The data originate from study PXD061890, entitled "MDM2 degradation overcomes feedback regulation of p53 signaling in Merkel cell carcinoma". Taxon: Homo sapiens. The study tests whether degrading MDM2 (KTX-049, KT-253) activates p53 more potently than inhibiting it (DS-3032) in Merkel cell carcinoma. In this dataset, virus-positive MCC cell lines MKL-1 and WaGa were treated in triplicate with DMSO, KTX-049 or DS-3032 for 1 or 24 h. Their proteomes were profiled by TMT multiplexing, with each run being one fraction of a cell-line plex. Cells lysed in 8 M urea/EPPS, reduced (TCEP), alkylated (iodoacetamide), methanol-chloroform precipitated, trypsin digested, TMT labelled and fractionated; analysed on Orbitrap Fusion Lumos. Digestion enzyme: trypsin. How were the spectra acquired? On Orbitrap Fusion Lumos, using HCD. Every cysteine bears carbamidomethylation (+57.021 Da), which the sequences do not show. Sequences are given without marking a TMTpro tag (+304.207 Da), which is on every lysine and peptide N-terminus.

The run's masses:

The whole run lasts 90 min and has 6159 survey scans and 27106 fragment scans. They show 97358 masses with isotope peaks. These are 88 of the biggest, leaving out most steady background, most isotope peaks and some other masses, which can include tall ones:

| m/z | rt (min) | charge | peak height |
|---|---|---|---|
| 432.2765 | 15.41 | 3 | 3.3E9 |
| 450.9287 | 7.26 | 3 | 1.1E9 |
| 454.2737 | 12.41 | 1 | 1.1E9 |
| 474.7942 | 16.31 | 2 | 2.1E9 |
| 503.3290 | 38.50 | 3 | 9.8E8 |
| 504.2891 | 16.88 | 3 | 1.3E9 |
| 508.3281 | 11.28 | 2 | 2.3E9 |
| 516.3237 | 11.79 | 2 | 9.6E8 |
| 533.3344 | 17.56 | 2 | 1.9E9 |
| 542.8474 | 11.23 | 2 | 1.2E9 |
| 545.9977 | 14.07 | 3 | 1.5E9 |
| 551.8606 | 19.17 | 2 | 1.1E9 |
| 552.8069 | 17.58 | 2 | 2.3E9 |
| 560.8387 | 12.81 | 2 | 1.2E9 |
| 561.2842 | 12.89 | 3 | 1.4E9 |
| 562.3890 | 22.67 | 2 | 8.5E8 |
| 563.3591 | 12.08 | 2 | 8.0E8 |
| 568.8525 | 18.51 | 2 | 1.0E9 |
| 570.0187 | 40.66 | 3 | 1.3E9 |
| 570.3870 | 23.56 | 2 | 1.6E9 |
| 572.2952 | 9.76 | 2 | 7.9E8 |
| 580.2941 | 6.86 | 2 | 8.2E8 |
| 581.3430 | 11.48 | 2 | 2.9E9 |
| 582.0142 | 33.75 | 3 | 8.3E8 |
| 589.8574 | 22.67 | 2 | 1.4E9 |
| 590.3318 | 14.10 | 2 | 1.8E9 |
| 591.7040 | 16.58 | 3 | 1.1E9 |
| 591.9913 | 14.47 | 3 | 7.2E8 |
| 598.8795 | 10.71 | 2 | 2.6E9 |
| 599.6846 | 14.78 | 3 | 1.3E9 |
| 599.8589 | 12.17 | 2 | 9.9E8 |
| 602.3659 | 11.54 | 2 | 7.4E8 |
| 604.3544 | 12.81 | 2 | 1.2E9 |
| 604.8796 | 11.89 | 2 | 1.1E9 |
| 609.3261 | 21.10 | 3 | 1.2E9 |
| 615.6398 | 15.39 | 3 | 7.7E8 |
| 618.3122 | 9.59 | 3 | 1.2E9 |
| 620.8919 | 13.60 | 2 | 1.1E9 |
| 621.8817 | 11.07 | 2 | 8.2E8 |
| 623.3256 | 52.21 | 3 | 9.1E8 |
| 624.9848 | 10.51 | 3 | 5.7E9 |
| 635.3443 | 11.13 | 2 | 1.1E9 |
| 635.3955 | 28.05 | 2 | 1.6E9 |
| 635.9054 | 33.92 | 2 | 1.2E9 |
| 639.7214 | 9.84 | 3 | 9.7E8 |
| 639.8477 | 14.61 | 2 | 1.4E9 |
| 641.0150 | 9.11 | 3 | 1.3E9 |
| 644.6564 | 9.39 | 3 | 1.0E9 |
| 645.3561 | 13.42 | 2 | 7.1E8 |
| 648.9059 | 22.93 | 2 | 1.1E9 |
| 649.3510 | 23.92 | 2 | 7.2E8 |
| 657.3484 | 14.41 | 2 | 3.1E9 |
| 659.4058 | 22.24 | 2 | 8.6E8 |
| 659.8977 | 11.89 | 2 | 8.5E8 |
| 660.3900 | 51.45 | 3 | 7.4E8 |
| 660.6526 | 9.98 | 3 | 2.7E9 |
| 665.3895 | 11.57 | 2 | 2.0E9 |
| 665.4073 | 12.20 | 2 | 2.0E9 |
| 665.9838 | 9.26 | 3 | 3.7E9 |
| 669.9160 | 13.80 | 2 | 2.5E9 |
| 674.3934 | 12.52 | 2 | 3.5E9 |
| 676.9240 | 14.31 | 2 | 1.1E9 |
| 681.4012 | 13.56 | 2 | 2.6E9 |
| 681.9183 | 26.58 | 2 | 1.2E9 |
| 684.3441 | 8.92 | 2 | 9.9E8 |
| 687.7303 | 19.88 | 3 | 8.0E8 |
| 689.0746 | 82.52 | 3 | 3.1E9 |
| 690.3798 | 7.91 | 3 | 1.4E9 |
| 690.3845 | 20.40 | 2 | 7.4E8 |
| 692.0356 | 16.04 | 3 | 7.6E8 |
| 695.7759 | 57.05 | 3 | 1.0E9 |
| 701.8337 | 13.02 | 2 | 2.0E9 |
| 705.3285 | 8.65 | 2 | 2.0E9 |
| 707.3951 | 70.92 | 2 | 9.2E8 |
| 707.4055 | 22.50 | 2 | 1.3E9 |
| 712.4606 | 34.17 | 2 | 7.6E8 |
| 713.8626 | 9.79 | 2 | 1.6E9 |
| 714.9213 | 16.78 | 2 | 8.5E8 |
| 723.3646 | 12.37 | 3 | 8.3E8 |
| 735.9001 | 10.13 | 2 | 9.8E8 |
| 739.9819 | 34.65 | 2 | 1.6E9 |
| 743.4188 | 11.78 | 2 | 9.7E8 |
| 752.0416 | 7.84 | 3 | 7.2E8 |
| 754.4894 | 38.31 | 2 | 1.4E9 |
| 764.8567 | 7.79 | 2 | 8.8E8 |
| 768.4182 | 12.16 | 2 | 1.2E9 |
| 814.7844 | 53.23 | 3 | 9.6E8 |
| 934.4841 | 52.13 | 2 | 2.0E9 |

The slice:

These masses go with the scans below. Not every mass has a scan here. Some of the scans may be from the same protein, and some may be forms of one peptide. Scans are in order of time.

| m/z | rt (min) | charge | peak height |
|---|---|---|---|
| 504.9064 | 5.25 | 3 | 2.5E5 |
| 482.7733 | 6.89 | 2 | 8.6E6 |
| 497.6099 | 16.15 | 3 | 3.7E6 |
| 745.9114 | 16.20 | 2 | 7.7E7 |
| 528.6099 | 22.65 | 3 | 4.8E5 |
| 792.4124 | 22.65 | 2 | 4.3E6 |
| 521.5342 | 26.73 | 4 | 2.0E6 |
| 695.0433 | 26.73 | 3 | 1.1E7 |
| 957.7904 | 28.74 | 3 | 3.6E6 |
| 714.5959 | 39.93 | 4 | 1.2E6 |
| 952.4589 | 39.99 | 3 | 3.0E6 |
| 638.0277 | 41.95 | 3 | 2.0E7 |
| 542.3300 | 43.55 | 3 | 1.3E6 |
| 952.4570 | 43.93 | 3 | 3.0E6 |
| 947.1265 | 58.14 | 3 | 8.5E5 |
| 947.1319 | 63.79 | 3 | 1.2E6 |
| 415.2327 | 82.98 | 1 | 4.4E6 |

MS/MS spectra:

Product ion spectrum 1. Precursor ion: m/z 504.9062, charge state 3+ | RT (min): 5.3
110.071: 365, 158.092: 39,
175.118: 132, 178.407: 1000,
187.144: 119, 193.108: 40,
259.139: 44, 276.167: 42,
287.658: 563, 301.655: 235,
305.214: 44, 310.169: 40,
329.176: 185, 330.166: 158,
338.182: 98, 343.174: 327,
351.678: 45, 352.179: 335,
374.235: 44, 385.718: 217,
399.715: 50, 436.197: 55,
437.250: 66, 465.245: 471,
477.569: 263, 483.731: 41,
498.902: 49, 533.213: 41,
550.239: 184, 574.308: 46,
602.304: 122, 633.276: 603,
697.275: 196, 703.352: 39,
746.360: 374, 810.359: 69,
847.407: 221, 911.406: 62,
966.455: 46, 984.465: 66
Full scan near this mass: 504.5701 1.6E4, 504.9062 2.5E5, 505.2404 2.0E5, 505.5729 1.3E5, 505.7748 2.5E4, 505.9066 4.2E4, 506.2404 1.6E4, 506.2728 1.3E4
Matches:
1) CHTIM[+15.9949]NCTR - secure
Protein: Succinate dehydrogenase [ubiquinone] iron-sulfur subunit, mitochondrial (SDHB, P21912)
What each peak is:
H immonium: 110.071
y(1)-NH3: 158.092
y(1): 175.118
y(2)-NH3: 259.139
y(2): 276.167
b(2)(2+): 301.655
cleaved tag: 305.214
b(3)-H2O(2+): 343.174
b(3)(2+): 352.179
b(4)-H2O(2+): 399.715
y(3): 436.197
a(1): 437.250
b(1): 465.245
p-H2O(3+): 498.902
y(4)-NH3: 533.213
y(4): 550.239
a(2): 574.308
b(2): 602.304
y(5)-CH4SO: 633.276
y(5): 697.275
b(3): 703.352
y(6)-CH4SO: 746.360
y(6): 810.359
y(7)-CH4SO: 847.407
y(7): 911.406
y(8)-CH4SO: 984.465

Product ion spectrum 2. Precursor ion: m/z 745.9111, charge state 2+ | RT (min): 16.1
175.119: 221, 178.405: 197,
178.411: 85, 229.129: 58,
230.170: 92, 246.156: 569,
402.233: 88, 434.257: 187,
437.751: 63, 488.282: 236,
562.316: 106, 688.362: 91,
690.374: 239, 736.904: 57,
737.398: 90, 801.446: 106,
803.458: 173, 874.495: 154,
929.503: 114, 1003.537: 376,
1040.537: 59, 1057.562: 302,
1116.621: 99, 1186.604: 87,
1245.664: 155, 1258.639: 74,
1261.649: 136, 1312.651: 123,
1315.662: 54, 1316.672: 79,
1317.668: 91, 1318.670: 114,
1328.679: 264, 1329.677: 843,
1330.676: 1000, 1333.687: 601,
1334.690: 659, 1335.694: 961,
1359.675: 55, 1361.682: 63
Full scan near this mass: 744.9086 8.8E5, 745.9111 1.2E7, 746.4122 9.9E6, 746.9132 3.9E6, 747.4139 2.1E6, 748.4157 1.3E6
Matches:
1) EQQLAEIEAR - secure
Protein: BOS complex subunit NOMO2 (NOMO2, Q5JPE7) (or a close relative)
What each peak is:
y(1): 175.119
y(2)-NH3: 229.129
y(2): 246.156
b(1): 434.257
y(4): 488.282
b(2): 562.316
y(6): 688.362
b(3): 690.374
p-H2O(2+): 736.904
p-NH3(2+): 737.398
y(7): 801.446
b(4): 803.458
b(5): 874.495
y(8): 929.503
b(6): 1003.537
y(9)-NH3: 1040.537
y(9): 1057.562
b(7): 1116.621
b(8): 1245.664

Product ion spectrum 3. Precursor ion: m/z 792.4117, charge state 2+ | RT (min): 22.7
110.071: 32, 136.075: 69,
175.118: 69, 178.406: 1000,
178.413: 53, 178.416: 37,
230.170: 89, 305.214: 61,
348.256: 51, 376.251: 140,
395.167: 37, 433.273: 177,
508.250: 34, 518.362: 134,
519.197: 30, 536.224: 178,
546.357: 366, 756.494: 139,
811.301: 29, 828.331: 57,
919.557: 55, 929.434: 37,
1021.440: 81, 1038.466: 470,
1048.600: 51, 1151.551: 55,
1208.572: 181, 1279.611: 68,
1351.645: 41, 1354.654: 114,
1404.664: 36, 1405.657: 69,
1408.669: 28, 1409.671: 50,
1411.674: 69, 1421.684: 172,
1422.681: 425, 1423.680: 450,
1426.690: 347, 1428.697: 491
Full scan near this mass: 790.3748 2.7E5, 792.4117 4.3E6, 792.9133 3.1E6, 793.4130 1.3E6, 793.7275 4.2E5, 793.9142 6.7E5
Matches:
1) AGLPIYECNSR - secure
Protein: Histone-lysine N-methyltransferase SUV39H1 (SUV39H1, O43463)
What each peak is:
Y immonium: 136.075
y(1): 175.118
cleaved tag: 305.214
a(1): 348.256
b(1): 376.251
b(2): 433.273
a(3): 518.362
y(4)-NH3: 519.197
y(4): 536.224
b(3): 546.357
b(5): 756.494
y(6)-NH3: 811.301
y(6): 828.331
b(6): 919.557
y(8)-NH3: 1021.440
y(8): 1038.466
b(7): 1048.600
y(9): 1151.551
y(10): 1208.572

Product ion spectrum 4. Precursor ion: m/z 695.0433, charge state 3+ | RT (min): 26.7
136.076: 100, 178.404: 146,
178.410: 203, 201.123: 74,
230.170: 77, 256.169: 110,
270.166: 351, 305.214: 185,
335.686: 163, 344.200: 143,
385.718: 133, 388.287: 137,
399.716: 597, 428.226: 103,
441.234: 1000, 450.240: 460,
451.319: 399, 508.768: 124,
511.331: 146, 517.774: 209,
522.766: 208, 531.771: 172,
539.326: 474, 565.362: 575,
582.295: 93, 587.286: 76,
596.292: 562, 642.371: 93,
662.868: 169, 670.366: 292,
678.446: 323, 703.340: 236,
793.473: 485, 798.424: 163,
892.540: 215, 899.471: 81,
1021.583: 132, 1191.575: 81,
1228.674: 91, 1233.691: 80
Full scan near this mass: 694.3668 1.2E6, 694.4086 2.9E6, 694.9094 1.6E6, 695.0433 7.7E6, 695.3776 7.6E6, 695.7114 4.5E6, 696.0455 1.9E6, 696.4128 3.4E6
Matches:
1) PHMQTYEVDLNK - secure
Protein: Succinate dehydrogenase [ubiquinone] iron-sulfur subunit, mitochondrial (SDHB, P21912)
What each peak is:
Y immonium: 136.076
b(2)(2+): 270.166
cleaved tag: 305.214
b(3)(2+): 335.686
b(4)(2+): 399.716
b(5)-H2O(2+): 441.234
b(5)(2+): 450.240
y(1): 451.319
a(2): 511.331
b(6)-H2O(2+): 522.766
b(6)(2+): 531.771
b(2): 539.326
y(2): 565.362
b(7)-H2O(2+): 587.286
b(7)(2+): 596.292
a(3): 642.371
b(3): 670.366
y(3): 678.446
b(9)(2+): 703.340
y(4): 793.473
b(4): 798.424
y(5): 892.540
b(5): 899.471
y(6): 1021.583
b(7): 1191.575

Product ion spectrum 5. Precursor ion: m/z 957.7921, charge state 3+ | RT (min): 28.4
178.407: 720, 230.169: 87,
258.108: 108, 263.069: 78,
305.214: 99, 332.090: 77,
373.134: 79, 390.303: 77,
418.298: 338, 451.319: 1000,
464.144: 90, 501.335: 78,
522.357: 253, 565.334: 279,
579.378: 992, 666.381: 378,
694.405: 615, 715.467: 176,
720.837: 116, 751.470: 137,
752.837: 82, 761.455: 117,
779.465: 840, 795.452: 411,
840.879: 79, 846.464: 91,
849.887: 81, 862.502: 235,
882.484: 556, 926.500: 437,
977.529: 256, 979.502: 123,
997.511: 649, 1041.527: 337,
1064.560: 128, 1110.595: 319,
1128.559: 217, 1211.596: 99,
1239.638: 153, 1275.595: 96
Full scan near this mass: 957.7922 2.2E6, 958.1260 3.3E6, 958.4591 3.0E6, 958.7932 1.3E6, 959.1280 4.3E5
Matches:
1) LM[+31.9898]TIMDSM[+15.9949]NDQELDSTDGAK - uncertain
2) LMTIM[+31.9898]DSM[+15.9949]NDQELDSTDGAK - outside chance
Same sequence; the site is what is uncertain.
Protein: Signal recognition particle subunit SRP54 (SRP54, P61011)
What each peak is (first sequence):
int(QE): 258.108
cleaved tag: 305.214
int(DQE): 373.134
a(1): 390.303
b(1): 418.298
y(1): 451.319
int(DSM[+15.9949]N): 464.144
y(2): 522.357
y(3): 579.378
y(4): 694.405
b(4): 795.452
y(6): 882.484
b(5): 926.500
y(7)-H2O: 979.502
y(7): 997.511
b(6): 1041.527
y(8): 1110.595
b(7): 1128.559
b(8)-CH4SO: 1211.596
y(9): 1239.638
b(8): 1275.595

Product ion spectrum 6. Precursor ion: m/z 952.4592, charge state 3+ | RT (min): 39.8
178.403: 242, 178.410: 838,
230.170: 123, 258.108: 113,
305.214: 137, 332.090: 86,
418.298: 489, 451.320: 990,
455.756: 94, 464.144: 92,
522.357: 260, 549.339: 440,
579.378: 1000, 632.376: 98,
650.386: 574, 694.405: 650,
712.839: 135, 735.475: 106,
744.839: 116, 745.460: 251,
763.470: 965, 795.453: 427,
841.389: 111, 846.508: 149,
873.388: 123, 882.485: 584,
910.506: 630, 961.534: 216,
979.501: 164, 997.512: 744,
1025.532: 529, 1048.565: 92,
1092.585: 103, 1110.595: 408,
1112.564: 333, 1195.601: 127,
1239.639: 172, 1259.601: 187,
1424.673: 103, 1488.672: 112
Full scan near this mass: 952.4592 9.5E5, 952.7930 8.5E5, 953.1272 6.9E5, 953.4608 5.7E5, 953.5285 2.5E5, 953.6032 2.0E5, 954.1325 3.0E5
Matches:
1) LMTIM[+15.9949]DSM[+15.9949]NDQELDSTDGAK - secure
Protein: Signal recognition particle subunit SRP54 (SRP54, P61011)
What each peak is:
int(QE): 258.108
cleaved tag: 305.214
b(1): 418.298
y(1): 451.320
int(DSM[+15.9949]N): 464.144
y(2): 522.357
b(2): 549.339
y(3): 579.378
b(3)-H2O: 632.376
b(3): 650.386
y(4): 694.405
a(4): 735.475
b(4)-H2O: 745.460
b(4): 763.470
y(5): 795.453
b(5)-CH4SO: 846.508
y(6): 882.485
b(5): 910.506
b(6)-CH4SO: 961.534
y(7)-H2O: 979.501
y(7): 997.512
b(6): 1025.532
b(7)-CH4SO: 1048.565
y(8)-H2O: 1092.585
y(8): 1110.595
b(7): 1112.564
b(8)-CH4SO: 1195.601
y(9): 1239.639
b(8): 1259.601
b(10)-CH4SO: 1424.673
b(10): 1488.672

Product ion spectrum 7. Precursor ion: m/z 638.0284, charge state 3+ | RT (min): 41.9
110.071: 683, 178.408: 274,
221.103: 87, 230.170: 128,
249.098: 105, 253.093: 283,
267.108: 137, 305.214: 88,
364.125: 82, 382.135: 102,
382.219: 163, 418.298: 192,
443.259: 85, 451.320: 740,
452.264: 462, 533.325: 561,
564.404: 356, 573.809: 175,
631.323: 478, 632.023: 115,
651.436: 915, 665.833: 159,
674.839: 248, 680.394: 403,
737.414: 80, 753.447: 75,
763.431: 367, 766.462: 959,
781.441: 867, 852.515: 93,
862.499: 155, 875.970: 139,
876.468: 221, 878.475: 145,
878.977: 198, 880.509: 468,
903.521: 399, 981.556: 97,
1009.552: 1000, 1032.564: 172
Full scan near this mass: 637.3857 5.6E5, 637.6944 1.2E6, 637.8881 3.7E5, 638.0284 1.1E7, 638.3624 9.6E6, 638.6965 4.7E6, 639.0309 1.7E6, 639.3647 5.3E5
Matches:
1) LDFTVEHDSLK - secure
Protein: BOS complex subunit NOMO2 (NOMO2, Q5JPE7) (or a close relative)
What each peak is:
H immonium: 110.071
int(EH-H2O): 249.098
int(HD): 253.093
int(EH): 267.108
cleaved tag: 305.214
int(EHD-H2O): 364.125
int(EHD): 382.135
b(1): 418.298
y(5)-H2O(2+): 443.259
y(1): 451.320
y(5)(2+): 452.264
b(2): 533.325
y(2): 564.404
b(7)(2+): 573.809
b(8)(2+): 631.323
p-H2O(3+): 632.023
y(3): 651.436
b(9)-H2O(2+): 665.833
b(9)(2+): 674.839
b(3): 680.394
a(4): 753.447
b(4)-H2O: 763.431
y(4): 766.462
b(4): 781.441
a(5): 852.515
b(5)-H2O: 862.499
b(5): 880.509
y(5): 903.521
a(6): 981.556
b(6): 1009.552
y(6): 1032.564

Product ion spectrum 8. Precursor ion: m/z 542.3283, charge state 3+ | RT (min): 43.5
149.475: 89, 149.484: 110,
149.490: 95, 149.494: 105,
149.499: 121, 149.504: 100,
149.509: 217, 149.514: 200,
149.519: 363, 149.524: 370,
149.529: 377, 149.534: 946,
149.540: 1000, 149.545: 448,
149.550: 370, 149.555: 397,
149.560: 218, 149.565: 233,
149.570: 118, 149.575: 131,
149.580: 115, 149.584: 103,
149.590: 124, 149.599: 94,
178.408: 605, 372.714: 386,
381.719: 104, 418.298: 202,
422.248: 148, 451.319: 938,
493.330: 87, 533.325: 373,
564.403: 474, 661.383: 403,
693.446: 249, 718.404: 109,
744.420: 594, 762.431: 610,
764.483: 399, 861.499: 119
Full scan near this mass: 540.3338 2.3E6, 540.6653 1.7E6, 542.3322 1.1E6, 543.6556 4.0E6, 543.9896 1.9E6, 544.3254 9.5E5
Matches:
1) LDQTVAELK - probable
Protein: Tubulin-specific chaperone cofactor E-like protein (TBCEL, Q5QJ74)
What each peak is:
b(1): 418.298
y(1): 451.319
b(2): 533.325
y(2): 564.403
b(3): 661.383
y(3): 693.446
b(4)-H2O: 744.420
b(4): 762.431
y(4): 764.483
b(5): 861.499

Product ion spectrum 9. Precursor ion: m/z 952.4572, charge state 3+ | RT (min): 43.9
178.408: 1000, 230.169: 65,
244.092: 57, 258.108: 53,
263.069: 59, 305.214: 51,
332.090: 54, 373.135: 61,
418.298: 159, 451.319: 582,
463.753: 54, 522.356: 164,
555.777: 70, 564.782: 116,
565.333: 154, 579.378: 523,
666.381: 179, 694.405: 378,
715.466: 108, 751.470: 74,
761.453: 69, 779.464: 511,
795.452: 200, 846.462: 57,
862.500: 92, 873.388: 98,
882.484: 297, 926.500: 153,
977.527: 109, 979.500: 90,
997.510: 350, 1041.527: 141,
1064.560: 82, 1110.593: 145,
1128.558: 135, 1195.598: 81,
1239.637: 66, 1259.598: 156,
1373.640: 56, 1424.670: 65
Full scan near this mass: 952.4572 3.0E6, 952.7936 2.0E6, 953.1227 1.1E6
Same precursor as scan 6, but 4 min later. A modification may sit on another residue here, which would move the fragments between the two sites. The peaks in common include that scan's y(2), y(3), y(4), y(5), y(6), y(7), y(8) and y(9).
Matches:
1) LM[+15.9949]TIM[+15.9949]DSMNDQELDSTDGAK - secure
Protein: Signal recognition particle subunit SRP54 (SRP54, P61011)
What each peak is:
int(DQ): 244.092
int(QE): 258.108
int(M[+15.9949]D): 263.069
cleaved tag: 305.214
int(DQE): 373.135
b(1): 418.298
y(1): 451.319
y(2): 522.356
b(2): 565.333
y(3): 579.378
b(3): 666.381
y(4): 694.405
b(4)-CH4SO: 715.466
a(4): 751.470
b(4)-H2O: 761.453
b(4): 779.464
y(5): 795.452
b(5)-CH4SO: 862.500
y(6): 882.484
b(5): 926.500
b(6)-CH4SO: 977.527
y(7)-H2O: 979.500
y(7): 997.510
b(6): 1041.527
b(7)-CH4SO: 1064.560
y(8): 1110.593
b(7): 1128.558
b(8)-CH4SO: 1195.598
y(9): 1239.637
b(8): 1259.598
b(9): 1373.640
b(10)-CH4SO: 1424.670

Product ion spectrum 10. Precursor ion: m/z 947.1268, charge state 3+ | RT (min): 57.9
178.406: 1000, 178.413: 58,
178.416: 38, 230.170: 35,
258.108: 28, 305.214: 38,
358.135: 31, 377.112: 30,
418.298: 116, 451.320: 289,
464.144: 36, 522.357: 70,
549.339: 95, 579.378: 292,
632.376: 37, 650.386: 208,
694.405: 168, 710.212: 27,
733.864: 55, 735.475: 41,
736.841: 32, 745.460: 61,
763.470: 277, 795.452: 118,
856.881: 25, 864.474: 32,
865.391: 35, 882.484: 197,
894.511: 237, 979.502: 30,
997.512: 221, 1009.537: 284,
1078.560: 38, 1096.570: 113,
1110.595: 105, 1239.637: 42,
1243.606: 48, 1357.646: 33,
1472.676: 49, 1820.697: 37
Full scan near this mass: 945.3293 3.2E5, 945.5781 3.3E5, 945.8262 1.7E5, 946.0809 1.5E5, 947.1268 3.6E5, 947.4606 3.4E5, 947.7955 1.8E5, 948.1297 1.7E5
Relative to scan 9, the neutral mass is about 15.99 Da lighter. Recurring here: scan 9's y(2), y(3), y(4), y(5), y(6), y(7), y(8) and y(9). Shifted by that mass: scan 9's b(2) to 549.339, b(3) to 650.386, b(4) to 763.470, b(8) to 1243.606, b(9) to 1357.646.
Matches:
1) LMTIMDSM[+15.9949]NDQELDSTDGAK - secure
Protein: Signal recognition particle subunit SRP54 (SRP54, P61011)
What each peak is:
int(QE): 258.108
cleaved tag: 305.214
int(NDQ): 358.135
int(M[+15.9949]ND): 377.112
b(1): 418.298
y(1): 451.320
int(DSM[+15.9949]N): 464.144
y(2): 522.357
b(2): 549.339
y(3): 579.378
b(3)-H2O: 632.376
b(3): 650.386
y(4): 694.405
a(4): 735.475
b(4)-H2O: 745.460
b(4): 763.470
y(5): 795.452
y(6)-H2O: 864.474
y(6): 882.484
b(5): 894.511
y(7)-H2O: 979.502
y(7): 997.512
b(6): 1009.537
b(7)-H2O: 1078.560
b(7): 1096.570
y(8): 1110.595
y(9): 1239.637
b(8): 1243.606
b(9): 1357.646
b(10): 1472.676

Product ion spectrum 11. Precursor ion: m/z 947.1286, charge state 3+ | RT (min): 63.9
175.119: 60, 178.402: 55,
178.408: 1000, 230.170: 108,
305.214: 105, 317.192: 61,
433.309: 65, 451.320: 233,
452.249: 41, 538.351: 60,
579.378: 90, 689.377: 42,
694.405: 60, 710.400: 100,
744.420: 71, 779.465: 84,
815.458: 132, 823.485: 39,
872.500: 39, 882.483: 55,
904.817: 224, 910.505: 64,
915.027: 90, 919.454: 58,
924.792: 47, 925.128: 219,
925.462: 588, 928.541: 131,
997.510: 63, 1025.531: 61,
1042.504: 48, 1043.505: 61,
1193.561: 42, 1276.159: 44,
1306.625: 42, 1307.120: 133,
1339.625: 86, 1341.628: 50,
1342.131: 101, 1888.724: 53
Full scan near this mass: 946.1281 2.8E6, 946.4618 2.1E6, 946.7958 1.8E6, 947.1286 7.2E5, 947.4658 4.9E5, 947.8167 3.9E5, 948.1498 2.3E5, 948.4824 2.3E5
The same precursor as scan 10, but 6 min later. A modification may sit on another residue here, which would move the fragments between the two sites. Recurring here: that scan's y(1), y(3), y(4), y(6) and y(7).
Matches:
1) LM[+15.9949]TIMDSMNDQELDSTDGAK - probable
Protein: Signal recognition particle subunit SRP54 (SRP54, P61011)
What each peak is:
cleaved tag: 305.214
y(1)-H2O: 433.309
y(1): 451.320
y(3): 579.378
y(4): 694.405
b(4): 779.465
y(6): 882.483
b(5): 910.505
y(7): 997.510
b(6): 1025.531
b(9)-H2O: 1339.625

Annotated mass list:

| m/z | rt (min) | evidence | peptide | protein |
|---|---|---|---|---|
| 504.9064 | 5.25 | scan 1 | CHTIM[+15.9949]NCTR | SDHB |
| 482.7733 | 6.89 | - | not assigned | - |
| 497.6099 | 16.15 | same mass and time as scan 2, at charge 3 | EQQLAEIEAR | NOMO2 (or a close relative) |
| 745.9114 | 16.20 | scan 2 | EQQLAEIEAR | NOMO2 (or a close relative) |
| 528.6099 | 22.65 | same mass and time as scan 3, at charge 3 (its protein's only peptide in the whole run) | AGLPIYECNSR | SUV39H1 (rests on one peptide) |
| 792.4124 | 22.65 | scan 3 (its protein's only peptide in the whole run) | AGLPIYECNSR | SUV39H1 (rests on one peptide) |
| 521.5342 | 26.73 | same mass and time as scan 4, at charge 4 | PHMQTYEVDLNK | SDHB |
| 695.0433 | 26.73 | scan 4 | PHMQTYEVDLNK | SDHB |
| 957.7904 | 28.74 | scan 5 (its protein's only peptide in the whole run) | LM[+31.9898]TIMDSM[+15.9949]NDQELDSTDGAK (site uncertain) | SRP54 (rests on one peptide) |
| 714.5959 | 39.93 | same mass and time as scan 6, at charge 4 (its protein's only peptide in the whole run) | LMTIM[+15.9949]DSM[+15.9949]NDQELDSTDGAK | SRP54 (rests on one peptide) |
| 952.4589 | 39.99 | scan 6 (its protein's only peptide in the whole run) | LMTIM[+15.9949]DSM[+15.9949]NDQELDSTDGAK | SRP54 (rests on one peptide) |
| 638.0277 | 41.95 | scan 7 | LDFTVEHDSLK | NOMO2 (or a close relative) |
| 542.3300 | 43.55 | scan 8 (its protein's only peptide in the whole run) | LDQTVAELK | TBCEL (rests on one peptide) |
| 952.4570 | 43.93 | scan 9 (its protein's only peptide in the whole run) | LM[+15.9949]TIM[+15.9949]DSMNDQELDSTDGAK | SRP54 (rests on one peptide) |
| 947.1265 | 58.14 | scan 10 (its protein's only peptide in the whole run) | LMTIMDSM[+15.9949]NDQELDSTDGAK | SRP54 (rests on one peptide) |
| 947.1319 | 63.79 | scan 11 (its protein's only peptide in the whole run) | LM[+15.9949]TIMDSMNDQELDSTDGAK | SRP54 (rests on one peptide) |
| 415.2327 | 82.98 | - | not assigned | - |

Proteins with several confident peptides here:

- Scans 1 and 4: 2 peptides of Succinate dehydrogenase [ubiquinone] iron-sulfur subunit, mitochondrial (SDHB, P21912). These scans cover residues 56-67 and 243-251 of its 280 residues.
- Scans 2 and 7: 2 peptides of BOS complex subunit NOMO2 (NOMO2, Q5JPE7). These scans cover residues 309-319 and 708-717 of its 1267 residues. Each could also come from a close relative.